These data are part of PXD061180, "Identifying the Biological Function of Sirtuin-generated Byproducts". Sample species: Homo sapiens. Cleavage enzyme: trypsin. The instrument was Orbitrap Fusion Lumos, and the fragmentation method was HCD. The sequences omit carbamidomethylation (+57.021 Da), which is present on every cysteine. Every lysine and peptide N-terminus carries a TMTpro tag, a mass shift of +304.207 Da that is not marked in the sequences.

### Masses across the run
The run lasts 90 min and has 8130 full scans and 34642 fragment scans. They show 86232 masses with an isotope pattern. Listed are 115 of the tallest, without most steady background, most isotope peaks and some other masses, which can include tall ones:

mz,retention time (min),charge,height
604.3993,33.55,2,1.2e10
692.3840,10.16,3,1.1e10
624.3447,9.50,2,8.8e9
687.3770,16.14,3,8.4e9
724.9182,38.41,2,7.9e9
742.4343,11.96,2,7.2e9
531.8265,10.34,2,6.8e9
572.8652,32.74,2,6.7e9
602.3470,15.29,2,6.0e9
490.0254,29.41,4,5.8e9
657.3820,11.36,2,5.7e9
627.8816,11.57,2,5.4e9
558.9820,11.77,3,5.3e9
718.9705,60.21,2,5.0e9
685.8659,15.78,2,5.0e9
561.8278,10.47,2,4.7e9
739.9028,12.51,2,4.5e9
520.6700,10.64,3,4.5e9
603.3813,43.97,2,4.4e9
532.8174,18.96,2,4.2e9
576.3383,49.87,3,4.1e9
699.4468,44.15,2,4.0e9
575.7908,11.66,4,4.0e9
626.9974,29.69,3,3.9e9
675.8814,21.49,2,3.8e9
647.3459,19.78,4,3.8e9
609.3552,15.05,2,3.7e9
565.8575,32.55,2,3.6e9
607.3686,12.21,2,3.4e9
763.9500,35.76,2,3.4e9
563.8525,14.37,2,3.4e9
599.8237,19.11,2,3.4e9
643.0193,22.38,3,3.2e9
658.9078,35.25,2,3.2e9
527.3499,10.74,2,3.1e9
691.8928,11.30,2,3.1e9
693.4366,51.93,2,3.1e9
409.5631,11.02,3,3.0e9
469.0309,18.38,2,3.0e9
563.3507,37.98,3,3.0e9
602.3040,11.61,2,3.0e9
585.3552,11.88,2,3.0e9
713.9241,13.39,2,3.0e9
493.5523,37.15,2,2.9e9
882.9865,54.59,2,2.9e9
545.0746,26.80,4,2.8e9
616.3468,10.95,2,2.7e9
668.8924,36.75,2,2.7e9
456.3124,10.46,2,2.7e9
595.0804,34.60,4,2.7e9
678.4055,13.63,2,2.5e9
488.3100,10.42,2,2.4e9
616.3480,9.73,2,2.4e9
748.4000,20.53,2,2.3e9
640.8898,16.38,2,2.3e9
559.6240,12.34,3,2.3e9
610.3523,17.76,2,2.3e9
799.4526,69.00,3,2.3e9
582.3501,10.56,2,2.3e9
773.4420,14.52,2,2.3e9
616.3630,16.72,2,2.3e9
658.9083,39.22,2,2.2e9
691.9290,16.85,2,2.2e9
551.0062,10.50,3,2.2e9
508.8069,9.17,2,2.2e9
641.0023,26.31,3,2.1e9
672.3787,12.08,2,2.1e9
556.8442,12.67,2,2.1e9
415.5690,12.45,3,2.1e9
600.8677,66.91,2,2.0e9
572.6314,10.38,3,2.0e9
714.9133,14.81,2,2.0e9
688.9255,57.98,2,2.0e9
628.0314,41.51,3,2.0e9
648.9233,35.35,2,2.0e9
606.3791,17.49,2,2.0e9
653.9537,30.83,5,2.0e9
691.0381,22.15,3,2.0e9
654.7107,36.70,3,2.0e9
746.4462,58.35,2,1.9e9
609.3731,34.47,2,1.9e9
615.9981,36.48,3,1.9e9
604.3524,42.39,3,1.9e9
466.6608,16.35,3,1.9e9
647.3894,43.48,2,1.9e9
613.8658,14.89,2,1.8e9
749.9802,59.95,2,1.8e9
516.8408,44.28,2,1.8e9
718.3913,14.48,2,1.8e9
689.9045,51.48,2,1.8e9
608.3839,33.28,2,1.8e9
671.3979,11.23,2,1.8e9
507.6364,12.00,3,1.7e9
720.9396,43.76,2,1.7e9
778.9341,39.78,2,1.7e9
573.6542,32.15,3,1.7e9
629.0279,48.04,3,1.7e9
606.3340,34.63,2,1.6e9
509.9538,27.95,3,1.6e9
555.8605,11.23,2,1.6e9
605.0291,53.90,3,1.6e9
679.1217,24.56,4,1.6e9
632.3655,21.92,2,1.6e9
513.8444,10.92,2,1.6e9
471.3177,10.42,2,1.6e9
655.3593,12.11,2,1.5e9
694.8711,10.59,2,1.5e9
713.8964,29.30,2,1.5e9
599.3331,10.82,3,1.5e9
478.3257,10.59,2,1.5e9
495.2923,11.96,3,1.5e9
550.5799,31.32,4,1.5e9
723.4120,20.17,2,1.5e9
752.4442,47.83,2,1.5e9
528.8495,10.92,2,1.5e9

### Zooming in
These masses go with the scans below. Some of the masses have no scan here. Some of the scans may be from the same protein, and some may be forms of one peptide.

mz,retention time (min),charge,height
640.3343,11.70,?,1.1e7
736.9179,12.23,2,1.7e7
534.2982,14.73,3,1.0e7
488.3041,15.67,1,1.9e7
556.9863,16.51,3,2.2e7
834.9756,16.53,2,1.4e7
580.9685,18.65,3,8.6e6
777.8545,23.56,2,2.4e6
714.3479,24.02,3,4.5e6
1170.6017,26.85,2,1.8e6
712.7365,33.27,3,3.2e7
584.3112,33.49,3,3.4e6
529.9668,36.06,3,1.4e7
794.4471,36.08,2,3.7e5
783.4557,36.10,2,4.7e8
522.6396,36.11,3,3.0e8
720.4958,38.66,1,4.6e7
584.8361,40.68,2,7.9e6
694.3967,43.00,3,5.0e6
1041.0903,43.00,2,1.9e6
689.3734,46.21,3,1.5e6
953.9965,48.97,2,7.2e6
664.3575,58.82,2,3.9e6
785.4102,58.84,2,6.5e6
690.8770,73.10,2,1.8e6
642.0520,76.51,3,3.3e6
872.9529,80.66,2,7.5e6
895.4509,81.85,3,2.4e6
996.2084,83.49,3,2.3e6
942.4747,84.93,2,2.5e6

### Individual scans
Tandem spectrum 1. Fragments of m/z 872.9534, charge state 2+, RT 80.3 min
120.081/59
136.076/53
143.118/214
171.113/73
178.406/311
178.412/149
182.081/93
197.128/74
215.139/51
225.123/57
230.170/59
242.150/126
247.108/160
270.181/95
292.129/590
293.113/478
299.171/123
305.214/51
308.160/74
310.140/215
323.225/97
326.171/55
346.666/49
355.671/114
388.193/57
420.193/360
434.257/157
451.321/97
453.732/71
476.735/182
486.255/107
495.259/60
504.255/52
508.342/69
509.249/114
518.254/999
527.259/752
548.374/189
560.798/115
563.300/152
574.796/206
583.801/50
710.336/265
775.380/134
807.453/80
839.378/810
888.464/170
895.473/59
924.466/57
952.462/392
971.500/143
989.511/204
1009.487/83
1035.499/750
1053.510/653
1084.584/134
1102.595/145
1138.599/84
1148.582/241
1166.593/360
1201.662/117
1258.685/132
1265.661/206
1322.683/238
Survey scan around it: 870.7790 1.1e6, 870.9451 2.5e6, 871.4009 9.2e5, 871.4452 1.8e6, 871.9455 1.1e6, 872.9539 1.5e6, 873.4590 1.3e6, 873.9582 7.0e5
First choice: EEM[Oxidation]ELTLVGLQY
Estimated confidence: near certain, 99%
Runners-up: none close
What each peak is: imm Y 136.076, y(1) 182.081, int LVG 270.181, y(2)-H2O 292.129, y(2)-NH3 293.113, int GLQ 299.171, tag ion 305.214, y(2) 310.140, b(1) 434.257, b(2) 563.300, b(3) 710.336, b(4)-CH4SO 775.380, b(4) 839.378, b(5)-CH4SO 888.464, a(5) 924.466, b(5) 952.462, b(6)-CH4SO 989.511, b(6)-H2O 1035.499, b(6) 1053.510, b(7)-CH4SO 1102.595, a(7) 1138.599, b(7)-H2O 1148.582, b(7) 1166.593, b(8)-CH4SO 1201.662, b(9)-CH4SO 1258.685, b(8) 1265.661, b(9) 1322.683

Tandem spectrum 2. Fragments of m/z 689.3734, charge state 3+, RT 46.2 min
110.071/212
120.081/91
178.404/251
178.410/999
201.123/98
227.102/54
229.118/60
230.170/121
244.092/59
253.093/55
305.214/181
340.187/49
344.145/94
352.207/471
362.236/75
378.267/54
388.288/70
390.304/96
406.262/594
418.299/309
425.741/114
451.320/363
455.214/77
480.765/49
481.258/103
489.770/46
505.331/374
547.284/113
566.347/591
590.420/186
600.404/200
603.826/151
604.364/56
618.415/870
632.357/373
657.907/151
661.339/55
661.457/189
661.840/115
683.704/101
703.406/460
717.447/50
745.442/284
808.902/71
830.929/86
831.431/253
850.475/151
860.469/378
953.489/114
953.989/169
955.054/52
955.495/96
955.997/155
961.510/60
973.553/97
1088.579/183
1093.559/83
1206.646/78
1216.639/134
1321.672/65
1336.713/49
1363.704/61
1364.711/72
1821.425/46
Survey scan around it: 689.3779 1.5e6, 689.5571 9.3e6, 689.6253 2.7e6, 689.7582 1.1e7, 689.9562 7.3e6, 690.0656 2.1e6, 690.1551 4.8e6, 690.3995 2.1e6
First choice: TPELN[Deamidated]LDQFHDK
Estimated confidence: near certain, 99%
Runners-up: none close
What each peak is: imm H 110.071, imm F 120.081, int LN[Deamidated]-CO 201.123, int PE 227.102, int LN[Deamidated] 229.118, int DQ 244.092, int HD 253.093, tag ion 305.214, int PEL 340.187, int N[Deamidated]LD 344.145, y(3)^2 352.207, a(1) 378.267, b(1) 406.262, y(4)^2 425.741, y(1) 451.320, int PELN[Deamidated] 455.214, y(5)-H2O^2 480.765, y(5)-NH3^2 481.258, y(5)^2 489.770, y(6)^2 547.284, y(2) 566.347, y(7)^2 603.826, a(3) 604.364, b(3) 632.357, y(8)^2 661.339, p-NH3^3 683.704, y(3) 703.406, a(4) 717.447, b(4) 745.442, y(11)^2 830.929, y(4) 850.475, b(5) 860.469, y(5)-NH3 961.510, b(6) 973.553, b(7) 1088.579, y(6) 1093.559, y(7) 1206.646, b(8) 1216.639, y(8) 1321.672, b(9) 1363.704, b(9) M+1 1364.711

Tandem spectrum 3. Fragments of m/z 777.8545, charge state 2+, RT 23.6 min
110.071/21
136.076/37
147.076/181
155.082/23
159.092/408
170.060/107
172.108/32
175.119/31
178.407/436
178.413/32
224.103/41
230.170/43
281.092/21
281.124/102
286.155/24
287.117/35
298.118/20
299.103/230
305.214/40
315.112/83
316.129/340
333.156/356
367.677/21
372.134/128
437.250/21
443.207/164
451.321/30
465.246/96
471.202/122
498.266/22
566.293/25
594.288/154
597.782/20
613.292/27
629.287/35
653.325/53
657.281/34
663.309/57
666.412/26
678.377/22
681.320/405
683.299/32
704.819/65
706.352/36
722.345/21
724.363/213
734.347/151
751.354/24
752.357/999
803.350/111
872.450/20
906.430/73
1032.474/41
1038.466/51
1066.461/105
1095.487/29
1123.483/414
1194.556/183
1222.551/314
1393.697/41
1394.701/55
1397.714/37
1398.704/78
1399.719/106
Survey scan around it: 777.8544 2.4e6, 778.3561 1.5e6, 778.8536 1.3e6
First choice: CESAPGCGVWQ
Estimated confidence: near certain, 99%
Runners-up: none close
What each peak is: y(1) 147.076, int PG 155.082, imm W 159.092, int VW 286.155, tag ion 305.214, int PGC 315.112, y(2)-NH3 316.129, y(2) 333.156, int PGCG 372.134, a(1) 437.250, b(1) 465.246, int PGCGV 471.202, a(2) 566.293, b(2) 594.288, a(3) 653.325, int PGCGVW 657.281, b(3)-H2O 663.309, b(3) 681.320, a(4) 724.363, b(4)-H2O 734.347, b(4) 752.357, y(7) 803.350, b(6) 906.430, a(7) 1038.466, b(7) 1066.461, a(8) 1095.487, b(8) 1123.483, a(9) 1194.556, b(9) 1222.551

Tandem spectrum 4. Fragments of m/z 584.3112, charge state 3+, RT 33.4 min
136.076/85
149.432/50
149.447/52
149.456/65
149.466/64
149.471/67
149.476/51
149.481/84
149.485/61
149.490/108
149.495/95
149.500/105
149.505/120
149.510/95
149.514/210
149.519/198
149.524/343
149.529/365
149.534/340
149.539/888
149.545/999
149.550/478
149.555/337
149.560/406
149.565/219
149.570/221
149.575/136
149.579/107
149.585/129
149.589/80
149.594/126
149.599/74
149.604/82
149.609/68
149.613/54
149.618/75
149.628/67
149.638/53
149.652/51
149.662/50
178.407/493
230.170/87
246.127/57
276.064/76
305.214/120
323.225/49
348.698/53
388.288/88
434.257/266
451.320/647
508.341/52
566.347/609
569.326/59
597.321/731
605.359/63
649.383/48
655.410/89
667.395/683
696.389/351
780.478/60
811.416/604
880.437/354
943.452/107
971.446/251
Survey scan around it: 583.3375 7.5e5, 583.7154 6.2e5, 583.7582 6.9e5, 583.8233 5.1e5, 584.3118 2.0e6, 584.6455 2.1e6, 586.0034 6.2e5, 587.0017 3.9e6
First choice: EYVDCLTDK
Estimated confidence: near certain, 99%
Runners-up: none close
What each peak is: imm Y 136.076, tag ion 305.214, b(1) 434.257, y(1) 451.320, y(2) 566.347, a(2) 569.326, b(2) 597.321, y(3)-H2O 649.383, y(3) 667.395, b(3) 696.389, y(4) 780.478, b(4) 811.416, a(5) 943.452, b(5) 971.446

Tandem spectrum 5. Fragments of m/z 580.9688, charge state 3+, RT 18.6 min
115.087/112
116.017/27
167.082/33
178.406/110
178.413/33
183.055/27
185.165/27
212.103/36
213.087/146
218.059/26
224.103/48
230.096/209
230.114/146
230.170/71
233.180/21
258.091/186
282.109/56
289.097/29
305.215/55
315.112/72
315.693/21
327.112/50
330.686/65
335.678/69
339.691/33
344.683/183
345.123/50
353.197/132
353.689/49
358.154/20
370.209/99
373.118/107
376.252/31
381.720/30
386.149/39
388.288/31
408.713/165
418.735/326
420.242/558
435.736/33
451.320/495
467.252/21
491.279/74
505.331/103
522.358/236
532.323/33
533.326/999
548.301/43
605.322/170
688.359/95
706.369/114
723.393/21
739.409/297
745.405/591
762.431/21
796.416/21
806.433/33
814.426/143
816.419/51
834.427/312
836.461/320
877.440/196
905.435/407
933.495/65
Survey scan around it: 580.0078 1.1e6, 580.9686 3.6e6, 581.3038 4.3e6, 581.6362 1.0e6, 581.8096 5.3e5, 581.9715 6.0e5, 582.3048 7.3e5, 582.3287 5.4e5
First choice: DIPDCPCGAK
Estimated confidence: near certain, 99%
Runners-up: none close
What each peak is: int PD 213.087, int CG 218.059, int CP-CO 230.096, int CP 258.091, int CGA 289.097, tag ion 305.215, int PCG 315.112, y(4)^2 370.209, int PDC 373.118, int PCGA 386.149, y(5)^2 418.735, b(1) 420.242, y(1) 451.320, a(2) 505.331, y(2) 522.358, b(2) 533.326, y(4) 739.409, b(4) 745.405, y(5) 836.461, a(5) 877.440, b(5) 905.435

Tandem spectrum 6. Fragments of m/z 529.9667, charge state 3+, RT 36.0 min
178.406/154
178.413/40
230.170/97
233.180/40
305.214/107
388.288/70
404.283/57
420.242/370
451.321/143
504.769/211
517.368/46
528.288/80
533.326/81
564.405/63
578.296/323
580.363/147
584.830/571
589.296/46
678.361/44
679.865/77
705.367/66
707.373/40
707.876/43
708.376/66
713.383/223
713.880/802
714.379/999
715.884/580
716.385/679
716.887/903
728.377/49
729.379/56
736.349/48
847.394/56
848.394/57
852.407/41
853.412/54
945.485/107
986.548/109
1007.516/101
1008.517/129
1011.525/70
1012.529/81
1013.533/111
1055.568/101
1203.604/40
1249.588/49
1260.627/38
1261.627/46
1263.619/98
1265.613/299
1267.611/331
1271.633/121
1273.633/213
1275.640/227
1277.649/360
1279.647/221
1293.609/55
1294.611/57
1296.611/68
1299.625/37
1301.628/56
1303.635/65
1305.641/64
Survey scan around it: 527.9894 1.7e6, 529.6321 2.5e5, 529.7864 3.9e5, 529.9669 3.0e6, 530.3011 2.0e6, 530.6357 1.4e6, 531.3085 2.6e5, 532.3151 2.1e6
First choice: DLPGALDEK with a sodium ion in place of a proton (+21.982 Da) (unlocalised)
Estimated confidence: very likely, 90%
Runners-up: none close
What each peak is: tag ion 305.214, b(1) 420.242, y(1) 451.321, y(7)^2 528.288, b(2) 533.326, y(2) 580.363, y(8)^2 584.830, y(7) 1055.568

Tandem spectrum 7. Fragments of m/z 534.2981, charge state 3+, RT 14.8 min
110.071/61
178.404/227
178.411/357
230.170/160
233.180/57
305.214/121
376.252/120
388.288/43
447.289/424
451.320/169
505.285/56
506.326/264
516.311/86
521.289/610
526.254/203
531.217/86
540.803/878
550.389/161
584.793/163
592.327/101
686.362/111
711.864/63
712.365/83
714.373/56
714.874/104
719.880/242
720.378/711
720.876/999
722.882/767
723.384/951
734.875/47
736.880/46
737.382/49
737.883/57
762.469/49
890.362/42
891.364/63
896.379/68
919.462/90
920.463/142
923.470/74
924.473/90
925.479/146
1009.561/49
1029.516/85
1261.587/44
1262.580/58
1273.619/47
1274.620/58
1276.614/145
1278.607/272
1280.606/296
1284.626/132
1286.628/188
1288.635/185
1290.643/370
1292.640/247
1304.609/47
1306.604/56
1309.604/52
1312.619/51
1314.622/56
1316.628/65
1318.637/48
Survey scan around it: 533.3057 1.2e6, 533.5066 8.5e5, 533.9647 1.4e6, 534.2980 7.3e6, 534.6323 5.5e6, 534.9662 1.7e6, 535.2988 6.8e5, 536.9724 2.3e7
First choice: TDAPQPDVK plus a sodium ion in place of a proton (+21.982 Da), site not determined
Estimated confidence: very likely, 90%
Runners-up: none close
What each peak is: tag ion 305.214, y(1) 451.320, y(6)^2 505.285, b(2) 521.289, y(7)^2 540.803, y(2) 550.389, b(3) 592.327, y(6) 1009.561

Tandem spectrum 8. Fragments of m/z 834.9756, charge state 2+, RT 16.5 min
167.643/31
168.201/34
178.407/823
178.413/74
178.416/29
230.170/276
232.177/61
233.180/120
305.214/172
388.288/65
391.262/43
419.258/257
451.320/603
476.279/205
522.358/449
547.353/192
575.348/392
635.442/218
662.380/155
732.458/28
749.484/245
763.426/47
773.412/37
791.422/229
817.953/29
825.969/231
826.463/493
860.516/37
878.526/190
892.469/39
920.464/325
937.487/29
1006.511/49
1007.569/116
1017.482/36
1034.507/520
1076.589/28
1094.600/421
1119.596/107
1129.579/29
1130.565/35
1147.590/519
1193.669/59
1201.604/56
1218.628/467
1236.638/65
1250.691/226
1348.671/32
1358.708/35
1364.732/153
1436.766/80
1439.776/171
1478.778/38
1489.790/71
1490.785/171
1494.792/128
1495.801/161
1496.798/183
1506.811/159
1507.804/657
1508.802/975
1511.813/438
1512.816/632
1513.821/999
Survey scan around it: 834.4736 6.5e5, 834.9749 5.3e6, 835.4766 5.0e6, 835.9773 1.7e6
First choice: NGVSEENLAK
Estimated confidence: near certain, 99%
Runners-up: none close
What each peak is: tag ion 305.214, a(1) 391.262, b(1) 419.258, y(1) 451.320, b(2) 476.279, y(2) 522.358, a(3) 547.353, b(3) 575.348, y(3) 635.442, b(4) 662.380, y(4)-NH3 732.458, y(4) 749.484, a(5) 763.426, b(5)-H2O 773.412, b(5) 791.422, p-H2O^2 825.969, p-NH3^2 826.463, y(5)-H2O 860.516, y(5) 878.526, a(6) 892.469, b(6) 920.464, a(7) 1006.511, y(6) 1007.569, b(7)-NH3 1017.482, b(7) 1034.507, y(7)-H2O 1076.589, y(7) 1094.600, a(8) 1119.596, b(8)-H2O 1129.579, b(8)-NH3 1130.565, b(8) 1147.590, y(8) 1193.669, b(9)-NH3 1201.604, b(9) 1218.628, y(9) 1250.691

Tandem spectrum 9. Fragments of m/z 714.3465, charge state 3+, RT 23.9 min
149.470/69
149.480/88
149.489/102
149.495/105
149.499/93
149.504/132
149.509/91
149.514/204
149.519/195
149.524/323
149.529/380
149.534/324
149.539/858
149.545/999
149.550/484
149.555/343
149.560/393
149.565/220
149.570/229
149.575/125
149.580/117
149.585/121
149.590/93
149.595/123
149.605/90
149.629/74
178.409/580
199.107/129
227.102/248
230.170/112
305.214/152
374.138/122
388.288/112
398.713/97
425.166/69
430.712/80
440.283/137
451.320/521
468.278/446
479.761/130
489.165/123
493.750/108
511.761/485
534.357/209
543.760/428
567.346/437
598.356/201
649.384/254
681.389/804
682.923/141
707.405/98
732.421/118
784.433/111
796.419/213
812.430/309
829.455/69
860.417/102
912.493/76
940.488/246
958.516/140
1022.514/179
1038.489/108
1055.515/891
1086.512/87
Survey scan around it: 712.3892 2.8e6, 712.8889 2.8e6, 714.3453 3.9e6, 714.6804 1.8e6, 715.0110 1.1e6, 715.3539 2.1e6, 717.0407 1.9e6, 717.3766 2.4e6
First choice: YVNMQDPEM[Oxidation]DM[Oxidation]K
Estimated confidence: near certain, 99%
Runners-up: none close
What each peak is: tag ion 305.214, int PEM[Oxidation] 374.138, y(4)-CH4SO^2 398.713, y(4)^2 430.712, a(1) 440.283, y(1) 451.320, b(1) 468.278, int DPEM[Oxidation] 489.165, y(6)-CH4SO^2 511.761, y(2)-CH4SO 534.357, y(6)^2 543.760, b(2) 567.346, y(2) 598.356, y(3)-CH4SO 649.384, b(3) 681.389, a(4) 784.433, y(4)-CH4SO 796.419, b(4) 812.430, y(4) 860.417, a(5) 912.493, b(5) 940.488, y(6)-CH4SO 1022.514, b(6)-NH3 1038.489, b(6) 1055.515, y(6) 1086.512

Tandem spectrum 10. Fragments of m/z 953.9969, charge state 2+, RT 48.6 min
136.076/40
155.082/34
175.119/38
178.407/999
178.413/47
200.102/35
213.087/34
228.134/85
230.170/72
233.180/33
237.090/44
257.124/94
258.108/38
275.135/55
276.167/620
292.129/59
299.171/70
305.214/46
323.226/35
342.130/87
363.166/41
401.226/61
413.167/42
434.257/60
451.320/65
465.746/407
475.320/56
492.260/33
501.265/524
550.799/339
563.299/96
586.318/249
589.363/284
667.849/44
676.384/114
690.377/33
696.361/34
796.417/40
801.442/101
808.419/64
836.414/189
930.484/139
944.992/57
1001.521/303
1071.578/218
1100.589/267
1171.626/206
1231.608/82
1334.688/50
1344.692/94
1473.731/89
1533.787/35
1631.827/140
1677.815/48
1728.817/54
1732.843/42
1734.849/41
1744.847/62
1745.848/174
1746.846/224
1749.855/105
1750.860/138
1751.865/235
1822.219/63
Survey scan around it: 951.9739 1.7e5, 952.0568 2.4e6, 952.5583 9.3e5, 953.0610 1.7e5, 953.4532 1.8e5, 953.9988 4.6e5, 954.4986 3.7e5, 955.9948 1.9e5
First choice: EELCPGNLSLVDTR
Estimated confidence: near certain, 99%
Runners-up: none close
What each peak is: y(1) 175.119, y(2) 276.167, tag ion 305.214, b(1) 434.257, b(2) 563.299, y(5)-NH3 586.318, b(3) 676.384, y(6) 690.377, a(4) 808.419, b(4) 836.414, p-H2O^2 944.992, y(10) 1071.578, y(11) 1231.608, y(12) 1344.692, y(13) 1473.731, b(12) 1631.827

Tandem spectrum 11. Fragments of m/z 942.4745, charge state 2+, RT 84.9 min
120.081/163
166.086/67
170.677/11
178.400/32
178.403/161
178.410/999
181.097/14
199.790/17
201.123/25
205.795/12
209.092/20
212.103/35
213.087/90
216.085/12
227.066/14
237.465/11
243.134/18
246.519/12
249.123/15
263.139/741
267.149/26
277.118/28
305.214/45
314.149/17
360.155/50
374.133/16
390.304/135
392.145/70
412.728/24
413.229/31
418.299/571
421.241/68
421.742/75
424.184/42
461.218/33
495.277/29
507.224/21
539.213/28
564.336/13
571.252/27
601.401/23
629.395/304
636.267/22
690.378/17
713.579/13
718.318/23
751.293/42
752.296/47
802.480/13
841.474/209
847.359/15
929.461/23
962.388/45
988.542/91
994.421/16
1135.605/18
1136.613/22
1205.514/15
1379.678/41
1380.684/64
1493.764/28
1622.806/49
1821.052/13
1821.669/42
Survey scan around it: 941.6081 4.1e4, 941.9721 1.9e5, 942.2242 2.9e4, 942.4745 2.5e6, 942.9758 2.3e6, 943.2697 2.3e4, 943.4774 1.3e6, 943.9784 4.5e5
First choice: IPNPDFFEDLEPF
Estimated confidence: near certain, 99%
Runners-up: none close
What each peak is: imm F 120.081, y(1) 166.086, int PN 212.103, int PD 213.087, int LE 243.134, int FE-CO 249.123, y(2) 263.139, int FE 277.118, tag ion 305.214, int PDF 360.155, int FED-H2O 374.133, a(1) 390.304, int FED 392.145, b(1) 418.299, int FFE 424.184, int PDFF 507.224, int DFFE 539.213, int PNPDF 571.252, a(3) 601.401, b(3) 629.395, int PDFFE 636.267, int PNPDFF 718.318, int PDFFED 751.293, b(5) 841.474, b(6) 988.542, b(7) 1135.605, b(7) M+1 1136.613, b(9) 1379.678, b(9) M+1 1380.684

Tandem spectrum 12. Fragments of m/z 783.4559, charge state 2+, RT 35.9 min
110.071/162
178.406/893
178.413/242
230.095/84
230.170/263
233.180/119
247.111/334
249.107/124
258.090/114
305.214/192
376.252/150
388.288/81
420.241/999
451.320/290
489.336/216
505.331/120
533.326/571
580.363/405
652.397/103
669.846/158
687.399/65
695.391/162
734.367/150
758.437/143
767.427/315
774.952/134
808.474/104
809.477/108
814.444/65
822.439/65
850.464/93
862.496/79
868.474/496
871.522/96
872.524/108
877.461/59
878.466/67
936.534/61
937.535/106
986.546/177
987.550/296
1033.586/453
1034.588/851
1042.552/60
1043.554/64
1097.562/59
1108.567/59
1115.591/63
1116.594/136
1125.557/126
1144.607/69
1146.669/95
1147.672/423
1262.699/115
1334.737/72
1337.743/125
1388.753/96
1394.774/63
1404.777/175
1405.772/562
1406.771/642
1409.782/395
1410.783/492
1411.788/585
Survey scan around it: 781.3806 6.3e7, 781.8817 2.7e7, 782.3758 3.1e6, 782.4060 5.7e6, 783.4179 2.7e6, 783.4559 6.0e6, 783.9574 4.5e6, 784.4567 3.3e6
Against scan 6, this peptide measures about 21.98 Da lighter. Recurring here: that scan's b(1), b(2), y(1) and y(2). Moved by the same mass: scan 6's y(7) to 1033.586.
First choice: DLPGALDEK
Estimated confidence: near certain, 99%
Runners-up: none close
What each peak is: tag ion 305.214, b(1) 420.241, y(1) 451.320, a(2) 505.331, b(2) 533.326, y(2) 580.363, b(4) 687.399, y(3) 695.391, b(5) 758.437, y(4) 808.474, y(4) M+1 809.477, b(6) 871.522, y(6) 936.534, b(7) 986.546, y(7) 1033.586, b(8) 1115.591, y(8) 1146.669

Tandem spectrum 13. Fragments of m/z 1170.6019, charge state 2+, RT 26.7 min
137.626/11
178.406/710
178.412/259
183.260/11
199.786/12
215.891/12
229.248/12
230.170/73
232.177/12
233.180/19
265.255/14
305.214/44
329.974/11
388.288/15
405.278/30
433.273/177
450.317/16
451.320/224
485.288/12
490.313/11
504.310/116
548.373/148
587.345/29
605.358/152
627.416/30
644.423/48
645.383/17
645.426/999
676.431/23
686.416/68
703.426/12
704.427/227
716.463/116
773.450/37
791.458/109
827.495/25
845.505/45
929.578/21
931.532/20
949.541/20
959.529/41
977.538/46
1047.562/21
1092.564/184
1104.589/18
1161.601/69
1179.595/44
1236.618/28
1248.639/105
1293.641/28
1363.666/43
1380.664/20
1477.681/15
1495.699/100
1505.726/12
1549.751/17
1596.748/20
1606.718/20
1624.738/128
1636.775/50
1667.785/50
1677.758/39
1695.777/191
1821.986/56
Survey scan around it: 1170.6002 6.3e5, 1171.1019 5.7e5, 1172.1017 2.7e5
First choice: QATVSWDSGGSDEAPPK
Estimated confidence: near certain, 99%
Runners-up: none close
What each peak is: tag ion 305.214, a(1) 405.278, b(1) 433.273, y(1) 451.320, b(2) 504.310, y(2) 548.373, b(3)-H2O 587.345, b(3) 605.358, y(3)-H2O 627.416, y(3) 645.426, a(4) 676.431, b(4)-H2O 686.416, b(4) 704.427, y(4) 716.463, b(5)-H2O 773.450, b(5) 791.458, y(5)-H2O 827.495, y(5) 845.505, a(6) 949.541, b(6)-H2O 959.529, b(6) 977.538, y(7) 1047.562, b(7) 1092.564, y(8) 1104.589, y(9) 1161.601, b(8) 1179.595, b(9) 1236.618, y(10) 1248.639, b(10) 1293.641, y(11) 1363.666, b(11) 1380.664, b(12)-H2O 1477.681, b(12) 1495.699, y(12) 1549.751, a(13) 1596.748, b(13)-H2O 1606.718, b(13) 1624.738, y(13) 1636.775, a(14) 1667.785, b(14)-H2O 1677.758, b(14) 1695.777

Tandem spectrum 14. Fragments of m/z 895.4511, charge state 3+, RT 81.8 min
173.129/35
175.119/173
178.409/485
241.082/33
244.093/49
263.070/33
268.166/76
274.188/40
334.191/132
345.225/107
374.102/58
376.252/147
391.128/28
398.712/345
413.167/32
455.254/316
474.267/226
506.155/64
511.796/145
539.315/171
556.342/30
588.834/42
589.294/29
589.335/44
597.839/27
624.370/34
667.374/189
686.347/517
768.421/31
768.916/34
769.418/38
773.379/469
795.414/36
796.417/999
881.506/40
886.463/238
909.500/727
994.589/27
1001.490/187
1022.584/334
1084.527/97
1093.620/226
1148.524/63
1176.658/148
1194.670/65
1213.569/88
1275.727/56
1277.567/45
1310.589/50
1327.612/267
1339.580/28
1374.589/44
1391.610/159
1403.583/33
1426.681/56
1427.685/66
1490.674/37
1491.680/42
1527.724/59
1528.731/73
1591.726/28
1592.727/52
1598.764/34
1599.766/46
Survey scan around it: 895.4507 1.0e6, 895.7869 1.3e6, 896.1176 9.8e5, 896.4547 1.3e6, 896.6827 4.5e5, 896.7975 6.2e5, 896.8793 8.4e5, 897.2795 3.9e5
First choice: AYQELLATVNEM[Oxidation]DISPDEAVR
Estimated confidence: near certain, 99%
Runners-up: none close
What each peak is: y(1) 175.119, int NE 244.093, int M[Oxidation]D 263.070, y(2) 274.188, y(3) 345.225, b(1) 376.252, int NEM[Oxidation] 391.128, int PDEA 413.167, y(4) 474.267, int NEM[Oxidation]D 506.155, b(2) 539.315, y(5) 589.294, b(3) 667.374, y(6) 686.347, a(4) 768.421, y(7) 773.379, b(4) 796.417, a(5) 881.506, y(8) 886.463, b(5) 909.500, a(6) 994.589, y(9) 1001.490, b(6) 1022.584, y(10)-CH4SO 1084.527, b(7) 1093.620, y(10) 1148.524, b(8)-H2O 1176.658, b(8) 1194.670, y(11)-CH4SO 1213.569, b(9)-H2O 1275.727, y(11) 1277.567, y(12)-CH4SO 1327.612, y(12)-NH3 1374.589, y(12) 1391.610, y(13)-CH4SO 1426.681, y(13)-CH4SO M+1 1427.685, y(13) 1490.674, y(13) M+1 1491.680, y(14)-CH4SO 1527.724, y(14)-CH4SO M+1 1528.731, y(14) 1591.726, y(14) M+1 1592.727, y(15)-CH4SO 1598.764, y(15)-CH4SO M+1 1599.766

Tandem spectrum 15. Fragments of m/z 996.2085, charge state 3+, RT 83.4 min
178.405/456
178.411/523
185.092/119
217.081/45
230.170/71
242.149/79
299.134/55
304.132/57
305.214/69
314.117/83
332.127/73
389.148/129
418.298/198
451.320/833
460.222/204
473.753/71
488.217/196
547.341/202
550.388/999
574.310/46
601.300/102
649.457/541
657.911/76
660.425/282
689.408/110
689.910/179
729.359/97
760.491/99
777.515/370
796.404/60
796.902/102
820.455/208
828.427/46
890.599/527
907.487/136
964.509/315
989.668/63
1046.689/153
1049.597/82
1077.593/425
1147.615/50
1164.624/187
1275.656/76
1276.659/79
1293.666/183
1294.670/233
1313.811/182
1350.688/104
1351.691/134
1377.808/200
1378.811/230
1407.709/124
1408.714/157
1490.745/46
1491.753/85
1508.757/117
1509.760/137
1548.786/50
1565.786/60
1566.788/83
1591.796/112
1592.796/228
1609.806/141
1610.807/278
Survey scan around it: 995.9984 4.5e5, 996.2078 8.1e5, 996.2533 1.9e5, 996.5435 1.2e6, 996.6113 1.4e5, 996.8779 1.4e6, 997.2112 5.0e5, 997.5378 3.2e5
First choice: IELCSGLSEGGTTPSM[Oxidation]GVLQVVK
Estimated confidence: near certain, 99%
Runners-up: none close
What each peak is: int PS 185.092, int SE 217.081, int LQ 242.149, int M[Oxidation]GV 304.132, tag ion 305.214, int PSM[Oxidation]-H2O 314.117, int PSM[Oxidation] 332.127, int PSM[Oxidation]G 389.148, b(1) 418.298, y(1) 451.320, int PSM[Oxidation]GV 488.217, b(2) 547.341, y(2) 550.388, int PSM[Oxidation]GVL 601.300, y(3) 649.457, b(3) 660.425, y(10)^2 689.408, y(10)^2 M+1 689.910, y(4)-NH3 760.491, y(4) 777.515, b(4) 820.455, y(5) 890.599, b(5) 907.487, b(6) 964.509, y(6) 989.668, y(7) 1046.689, a(7) 1049.597, b(7) 1077.593, b(8) 1164.624, b(9)-H2O 1275.656, y(22)-NH3^2 1276.659, b(9) 1293.666, b(9) M+1 1294.670, y(10)-CH4SO 1313.811, b(10) 1350.688, b(10) M+1 1351.691, y(10) 1377.808, y(10) M+1 1378.811, b(11) 1407.709, b(11) M+1 1408.714, b(12)-H2O 1490.745, b(12) 1508.757, b(12) M+1 1509.760, b(13)-H2O 1591.796, b(13) 1609.806

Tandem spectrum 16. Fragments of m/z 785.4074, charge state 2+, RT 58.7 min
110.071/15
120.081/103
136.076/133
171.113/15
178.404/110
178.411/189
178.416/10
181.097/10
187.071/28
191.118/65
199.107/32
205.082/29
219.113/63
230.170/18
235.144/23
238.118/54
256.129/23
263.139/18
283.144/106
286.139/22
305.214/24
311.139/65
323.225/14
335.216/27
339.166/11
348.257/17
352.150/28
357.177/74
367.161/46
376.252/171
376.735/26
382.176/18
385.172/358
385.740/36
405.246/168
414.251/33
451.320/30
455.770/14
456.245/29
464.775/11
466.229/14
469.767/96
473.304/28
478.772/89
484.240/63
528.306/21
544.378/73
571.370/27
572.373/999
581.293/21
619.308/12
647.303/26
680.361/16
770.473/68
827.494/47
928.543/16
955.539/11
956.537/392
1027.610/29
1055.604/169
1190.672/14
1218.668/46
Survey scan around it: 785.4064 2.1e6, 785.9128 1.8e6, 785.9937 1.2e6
First choice: APVPTGEVYFAD
Estimated confidence: near certain, 99%
Runners-up: none close
What each peak is: imm F 120.081, imm Y 136.076, int PT-CO 171.113, int PT-H2O 181.097, y(2)-H2O 187.071, int FA-CO 191.118, int PT 199.107, y(2) 205.082, int FA 219.113, int VY-CO 235.144, int PTG-H2O 238.118, int PTG 256.129, int VY 263.139, int YF-CO 283.144, int GEV 286.139, tag ion 305.214, int YF 311.139, a(1) 348.257, y(3) 352.150, b(1) 376.252, int YFA 382.176, int PTGE 385.172, b(2) 473.304, int PTGEV 484.240, a(3) 544.378, b(3) 572.373, int PVPTGE 581.293, int PTGEVY 647.303, b(5) 770.473, b(6) 827.494, a(7) 928.543, b(7) 956.537, a(8) 1027.610, b(8) 1055.604, a(9) 1190.672, b(9) 1218.668

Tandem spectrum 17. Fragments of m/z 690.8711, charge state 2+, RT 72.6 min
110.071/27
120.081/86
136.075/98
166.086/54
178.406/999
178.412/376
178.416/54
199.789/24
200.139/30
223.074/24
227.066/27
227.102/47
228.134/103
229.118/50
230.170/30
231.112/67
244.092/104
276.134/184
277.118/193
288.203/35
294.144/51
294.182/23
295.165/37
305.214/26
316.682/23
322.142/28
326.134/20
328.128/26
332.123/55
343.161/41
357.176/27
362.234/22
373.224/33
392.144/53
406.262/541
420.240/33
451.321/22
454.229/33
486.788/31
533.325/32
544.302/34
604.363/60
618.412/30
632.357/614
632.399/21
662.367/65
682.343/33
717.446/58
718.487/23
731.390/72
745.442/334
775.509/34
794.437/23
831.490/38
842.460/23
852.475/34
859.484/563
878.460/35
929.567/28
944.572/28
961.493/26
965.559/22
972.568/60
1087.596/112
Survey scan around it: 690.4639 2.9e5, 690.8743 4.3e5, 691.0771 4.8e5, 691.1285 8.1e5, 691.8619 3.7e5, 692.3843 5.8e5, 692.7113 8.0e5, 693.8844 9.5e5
Against scan 2, the neutral mass is about 685.37 Da lighter. Recurring here: that scan's b(1), b(3) and b(4).
First choice: TPELNLDQF
Estimated confidence: near certain, 99%
Runners-up: none close
What each peak is: imm F 120.081, y(1) 166.086, int LN-CO 200.139, int PE 227.102, int LN 228.134, int LD 229.118, int DQ 244.092, y(2)-H2O 276.134, y(2)-NH3 277.118, y(2) 294.144, tag ion 305.214, int NLD 343.161, int ELN 357.176, y(3)-NH3 392.144, b(1) 406.262, int PELN 454.229, a(3) 604.363, b(3) 632.357, int PELNLD 682.343, a(4) 717.446, b(4) 745.442, a(5) 831.490, b(5)-NH3 842.460, b(5) 859.484, a(6) 944.572, b(6) 972.568, b(7) 1087.596

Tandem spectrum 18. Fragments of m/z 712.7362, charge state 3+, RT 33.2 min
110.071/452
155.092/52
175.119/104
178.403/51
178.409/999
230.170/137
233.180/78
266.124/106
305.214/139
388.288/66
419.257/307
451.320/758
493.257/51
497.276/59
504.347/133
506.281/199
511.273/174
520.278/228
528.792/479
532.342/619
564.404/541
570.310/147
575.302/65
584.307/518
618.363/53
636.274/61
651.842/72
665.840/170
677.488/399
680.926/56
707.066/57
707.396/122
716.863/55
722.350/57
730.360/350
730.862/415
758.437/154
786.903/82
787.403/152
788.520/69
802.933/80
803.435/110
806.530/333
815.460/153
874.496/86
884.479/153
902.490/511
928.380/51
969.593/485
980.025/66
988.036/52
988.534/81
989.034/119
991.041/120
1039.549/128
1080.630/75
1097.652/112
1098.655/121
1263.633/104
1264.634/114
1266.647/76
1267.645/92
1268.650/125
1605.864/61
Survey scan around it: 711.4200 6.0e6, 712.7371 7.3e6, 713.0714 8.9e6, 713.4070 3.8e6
First choice: NIPEGSHQYELLK
Estimated confidence: near certain, 99%
Runners-up: none close
What each peak is: imm H 110.071, int HQ 266.124, tag ion 305.214, b(1) 419.257, y(1) 451.320, a(2) 504.347, b(7)-H2O^2 511.273, b(7)^2 520.278, b(2) 532.342, y(2) 564.404, b(8)-H2O^2 575.302, b(8)^2 584.307, int PEGSHQ 636.274, b(9)^2 665.840, y(3) 677.488, p-NH3^3 707.066, p-NH3^3 M+1 707.396, b(10)^2 730.360, b(10)^2 M+1 730.862, b(4) 758.437, b(11)^2 786.903, b(11)^2 M+1 787.403, y(4)-H2O 788.520, y(11)^2 802.933, y(11)^2 M+1 803.435, y(4) 806.530, b(5) 815.460, a(6) 874.496, b(6)-H2O 884.479, b(6) 902.490, y(5) 969.593, b(7) 1039.549, y(6)-NH3 1080.630, y(6) 1097.652, y(6) M+1 1098.655

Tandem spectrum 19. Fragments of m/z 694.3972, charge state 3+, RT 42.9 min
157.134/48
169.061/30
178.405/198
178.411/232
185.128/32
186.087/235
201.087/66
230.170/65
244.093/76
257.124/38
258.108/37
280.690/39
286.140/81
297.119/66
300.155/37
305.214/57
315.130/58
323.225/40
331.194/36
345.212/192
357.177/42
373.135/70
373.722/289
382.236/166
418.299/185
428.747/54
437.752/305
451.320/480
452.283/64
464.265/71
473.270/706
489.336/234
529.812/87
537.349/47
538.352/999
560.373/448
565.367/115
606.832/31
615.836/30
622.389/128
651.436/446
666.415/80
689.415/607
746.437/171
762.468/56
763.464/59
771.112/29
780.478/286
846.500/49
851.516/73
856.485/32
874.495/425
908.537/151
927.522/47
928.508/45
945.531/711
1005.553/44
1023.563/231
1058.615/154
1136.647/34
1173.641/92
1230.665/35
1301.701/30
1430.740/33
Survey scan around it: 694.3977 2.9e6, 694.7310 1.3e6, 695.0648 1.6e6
First choice: LAAEGQAIDGAELSK
Estimated confidence: near certain, 99%
Runners-up: none close
What each peak is: int AI-CO 157.134, int AI 185.128, int GQ 186.087, int AE 201.087, int DGA 244.093, int GQA 257.124, int AEG 258.108, int IDG 286.140, int EGQ-H2O 297.119, int AID 300.155, tag ion 305.214, int EGQ 315.130, int AIDG 357.177, int DGAE 373.135, b(1) 418.299, y(1) 451.320, b(2) 489.336, y(2) 538.352, b(3) 560.373, y(3) 651.436, b(4) 689.415, b(5) 746.437, y(4)-H2O 762.468, y(4) 780.478, a(6) 846.500, y(5) 851.516, b(6)-H2O 856.485, b(6) 874.495, y(6) 908.537, b(7)-H2O 927.522, b(7)-NH3 928.508, b(7) 945.531, y(7)-H2O 1005.553, y(7) 1023.563, b(8) 1058.615, y(8) 1136.647, b(9) 1173.641, b(10) 1230.665, b(11) 1301.701, b(12) 1430.740

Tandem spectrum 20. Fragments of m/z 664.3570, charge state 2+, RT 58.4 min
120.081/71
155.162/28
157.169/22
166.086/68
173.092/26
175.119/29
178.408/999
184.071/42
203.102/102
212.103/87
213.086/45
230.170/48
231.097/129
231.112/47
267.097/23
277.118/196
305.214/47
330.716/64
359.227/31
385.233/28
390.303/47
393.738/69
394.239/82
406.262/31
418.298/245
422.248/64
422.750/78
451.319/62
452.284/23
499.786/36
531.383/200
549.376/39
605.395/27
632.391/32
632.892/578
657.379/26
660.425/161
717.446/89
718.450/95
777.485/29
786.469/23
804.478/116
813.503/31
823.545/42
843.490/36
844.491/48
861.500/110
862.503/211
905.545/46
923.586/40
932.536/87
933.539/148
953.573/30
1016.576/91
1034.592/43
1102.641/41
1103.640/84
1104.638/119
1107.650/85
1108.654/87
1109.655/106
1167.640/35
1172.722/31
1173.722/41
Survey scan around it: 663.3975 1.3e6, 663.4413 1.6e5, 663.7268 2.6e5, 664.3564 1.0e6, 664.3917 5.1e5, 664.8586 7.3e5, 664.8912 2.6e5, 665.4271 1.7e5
First choice: ILEGSGATEF
Estimated confidence: near certain, 99%
Runners-up: none close
What each peak is: imm F 120.081, y(1) 166.086, y(2)-H2O 277.118, tag ion 305.214, a(1) 390.303, b(1) 418.298, b(2) 531.383, b(3) 660.425, b(4) 717.446, b(5)-H2O 786.469, b(5) 804.478, b(6)-H2O 843.490, b(6) 861.500, b(7) 932.536

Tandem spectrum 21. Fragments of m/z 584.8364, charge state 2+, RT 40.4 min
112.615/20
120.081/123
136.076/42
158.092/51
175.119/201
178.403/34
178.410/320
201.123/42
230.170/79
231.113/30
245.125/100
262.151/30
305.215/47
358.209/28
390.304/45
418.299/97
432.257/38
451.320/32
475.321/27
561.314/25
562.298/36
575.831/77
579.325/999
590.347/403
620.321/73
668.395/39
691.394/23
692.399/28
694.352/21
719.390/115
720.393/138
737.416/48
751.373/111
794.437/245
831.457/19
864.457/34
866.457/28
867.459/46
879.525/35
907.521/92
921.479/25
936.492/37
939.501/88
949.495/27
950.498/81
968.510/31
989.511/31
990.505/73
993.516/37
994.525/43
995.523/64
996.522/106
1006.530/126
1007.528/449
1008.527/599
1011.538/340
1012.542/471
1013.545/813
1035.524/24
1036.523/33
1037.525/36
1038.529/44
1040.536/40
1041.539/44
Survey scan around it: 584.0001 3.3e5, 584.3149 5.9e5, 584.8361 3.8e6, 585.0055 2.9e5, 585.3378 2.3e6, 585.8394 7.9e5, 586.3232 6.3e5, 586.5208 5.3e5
First choice: LGDFGLSR
Estimated confidence: near certain, 99%
Runners-up: none close
What each peak is: imm F 120.081, y(1)-NH3 158.092, y(1) 175.119, y(2)-NH3 245.125, y(2) 262.151, tag ion 305.215, y(3)-NH3 358.209, a(1) 390.304, b(1) 418.299, y(4) 432.257, b(2) 475.321, y(5)-H2O 561.314, y(5)-NH3 562.298, p-H2O^2 575.831, y(5) 579.325, b(3) 590.347, y(6) 694.352, b(4) 737.416, y(7) 751.373, b(5) 794.437, a(6) 879.525, b(6) 907.521

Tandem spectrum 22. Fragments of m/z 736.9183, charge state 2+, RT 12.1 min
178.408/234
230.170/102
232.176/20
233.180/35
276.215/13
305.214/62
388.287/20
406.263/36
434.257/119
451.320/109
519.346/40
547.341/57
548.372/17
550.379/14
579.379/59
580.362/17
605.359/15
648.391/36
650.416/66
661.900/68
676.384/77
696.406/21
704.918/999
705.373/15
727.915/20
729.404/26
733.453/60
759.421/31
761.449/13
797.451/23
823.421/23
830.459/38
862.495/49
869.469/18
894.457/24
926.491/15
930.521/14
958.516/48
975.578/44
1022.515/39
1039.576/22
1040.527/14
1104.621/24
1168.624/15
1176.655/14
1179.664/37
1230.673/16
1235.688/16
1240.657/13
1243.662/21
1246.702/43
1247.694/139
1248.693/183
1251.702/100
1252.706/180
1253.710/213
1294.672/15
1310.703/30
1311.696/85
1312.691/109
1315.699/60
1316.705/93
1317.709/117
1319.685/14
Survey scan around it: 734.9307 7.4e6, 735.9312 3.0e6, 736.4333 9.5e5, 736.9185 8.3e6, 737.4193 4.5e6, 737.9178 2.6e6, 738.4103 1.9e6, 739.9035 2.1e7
First choice: EIEM[Oxidation]AQK
Estimated confidence: very likely, 90%
Runners-up: ELEM[Oxidation]AQK (long shot, 10%)
What each peak is (first sequence): tag ion 305.214, a(1) 406.263, b(1) 434.257, y(1) 451.320, a(2) 519.346, b(2) 547.341, y(2) 579.379, a(3) 648.391, y(3) 650.416, b(3) 676.384, p-CH4SO^2 704.918, p-H2O^2 727.915, y(4)-CH4SO 733.453, b(4)-CH4SO 759.421, y(4) 797.451, b(4) 823.421, b(5)-CH4SO 830.459, y(5)-CH4SO 862.495, b(5) 894.457, y(5) 926.491, b(6)-CH4SO 958.516, y(6)-CH4SO 975.578, b(6) 1022.515, y(6) 1039.576

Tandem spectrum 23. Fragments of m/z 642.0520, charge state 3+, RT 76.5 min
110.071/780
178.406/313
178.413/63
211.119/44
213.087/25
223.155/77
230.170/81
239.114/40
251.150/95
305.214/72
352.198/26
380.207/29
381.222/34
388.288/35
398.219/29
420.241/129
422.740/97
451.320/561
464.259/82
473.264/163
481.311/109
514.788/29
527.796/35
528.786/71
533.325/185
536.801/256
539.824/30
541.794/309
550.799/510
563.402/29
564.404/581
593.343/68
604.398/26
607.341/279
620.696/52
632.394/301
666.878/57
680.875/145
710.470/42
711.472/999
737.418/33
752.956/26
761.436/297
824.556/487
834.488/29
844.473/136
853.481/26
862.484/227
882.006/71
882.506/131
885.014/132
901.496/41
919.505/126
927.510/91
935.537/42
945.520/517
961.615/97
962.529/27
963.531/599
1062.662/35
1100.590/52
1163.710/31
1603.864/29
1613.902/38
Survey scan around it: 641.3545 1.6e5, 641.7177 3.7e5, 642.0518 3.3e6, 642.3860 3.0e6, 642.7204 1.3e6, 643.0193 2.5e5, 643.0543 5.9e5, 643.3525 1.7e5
First choice: DLVETTHLFLK
Estimated confidence: near certain, 99%
Runners-up: none close
What each peak is: imm H 110.071, int TH-CO 211.119, int HL-CO 223.155, int TH 239.114, int HL 251.150, tag ion 305.214, int THL 352.198, int HLF 398.219, b(1) 420.241, y(1) 451.320, y(5)^2 481.311, b(2) 533.325, b(7)-H2O^2 541.794, b(7)^2 550.799, y(2) 564.404, a(3) 604.398, b(8)^2 607.341, b(3) 632.394, b(9)^2 680.875, y(3) 711.472, b(10)^2 737.418, y(10)^2 752.956, b(4) 761.436, y(4) 824.556, a(5) 834.488, b(5)-H2O 844.473, b(5) 862.484, a(6) 935.537, b(6)-H2O 945.520, y(5) 961.615, b(6) 963.531, y(6) 1062.662, b(7) 1100.590, y(7) 1163.710

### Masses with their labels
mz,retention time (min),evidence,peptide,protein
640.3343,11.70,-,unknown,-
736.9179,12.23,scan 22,EIEM[Oxidation]AQK,PTK2 (or a close relative)
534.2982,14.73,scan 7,"TDAPQPDVK plus a sodium ion in place of a proton (+21.982 Da), site not determined",CANX
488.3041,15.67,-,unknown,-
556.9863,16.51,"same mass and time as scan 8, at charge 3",NGVSEENLAK,STXBP2
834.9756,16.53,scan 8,NGVSEENLAK,STXBP2
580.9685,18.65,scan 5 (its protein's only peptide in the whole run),DIPDCPCGAK,PDCD2 (rests on one peptide)
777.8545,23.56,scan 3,CESAPGCGVWQ,CANX
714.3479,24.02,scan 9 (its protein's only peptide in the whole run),YVNMQDPEM[Oxidation]DM[Oxidation]K,NDUFS8 (rests on one peptide)
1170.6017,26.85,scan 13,QATVSWDSGGSDEAPPK,PTK2
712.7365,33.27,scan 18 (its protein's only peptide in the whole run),NIPEGSHQYELLK,MOB1A (or a close relative) (rests on one peptide)
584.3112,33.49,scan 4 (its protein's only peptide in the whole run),EYVDCLTDK,IFRD2 (rests on one peptide)
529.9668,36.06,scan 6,"DLPGALDEK and a sodium ion in place of a proton (+21.982 Da), position not fixed by the fragments",ARL8A
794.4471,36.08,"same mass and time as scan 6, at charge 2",DLPGALDEK with a sodium ion in place of a proton (+21.982 Da); the site is not settled,ARL8A
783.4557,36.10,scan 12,DLPGALDEK,ARL8A
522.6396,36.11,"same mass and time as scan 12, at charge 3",DLPGALDEK,ARL8A
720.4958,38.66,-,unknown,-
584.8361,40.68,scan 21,LGDFGLSR,PTK2 (or a close relative)
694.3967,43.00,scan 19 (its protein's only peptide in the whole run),LAAEGQAIDGAELSK,WDR37 (rests on one peptide)
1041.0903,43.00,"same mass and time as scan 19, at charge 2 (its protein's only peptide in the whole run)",LAAEGQAIDGAELSK,WDR37 (rests on one peptide)
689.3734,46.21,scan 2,TPELN[Deamidated]LDQFHDK,CANX
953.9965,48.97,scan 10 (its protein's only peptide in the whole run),EELCPGNLSLVDTR,RSBN1L (rests on one peptide)
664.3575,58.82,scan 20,ILEGSGATEF,CUTC
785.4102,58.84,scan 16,APVPTGEVYFAD,CANX
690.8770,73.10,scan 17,TPELNLDQF,CANX
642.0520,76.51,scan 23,DLVETTHLFLK,TIMELESS
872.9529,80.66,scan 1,EEM[Oxidation]ELTLVGLQY,ARL8A (or a close relative)
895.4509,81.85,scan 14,AYQELLATVNEM[Oxidation]DISPDEAVR,TIMELESS
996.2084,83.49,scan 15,IELCSGLSEGGTTPSM[Oxidation]GVLQVVK,CUTC
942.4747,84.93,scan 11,IPNPDFFEDLEPF,CANX

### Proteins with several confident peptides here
- Scans 1, 6 and 12: 2 peptides of ADP-ribosylation factor-like protein 8A (ARL8A, Q96BM9). These scans cover residues 19-30 and 133-141 of its 186 residues. 1 of the peptides could also come from a close relative.
- Scans 2, 3, 7, 11, 16 and 17: 6 peptides of Calnexin (CANX, P27824). These scans cover residues 62-73, 171-182, 360-370, 402-414 and 517-525 of its 592 residues.
- Scans 13, 21 and 22: 3 peptides of Focal adhesion kinase 1 (PTK2, Q05397). These scans cover residues 562-569, 698-714 and 982-988 of its 1052 residues. 2 of the peptides could also come from a close relative.
- Scans 14 and 23: 2 peptides of Protein timeless homolog (TIMELESS, Q9UNS1). These scans cover residues 442-462 and 501-511 of its 1208 residues.
- Scans 15 and 20: 2 peptides of Copper homeostasis protein cutC homolog (CUTC, Q9NTM9). These scans cover residues 49-71 and 212-221 of its 273 residues.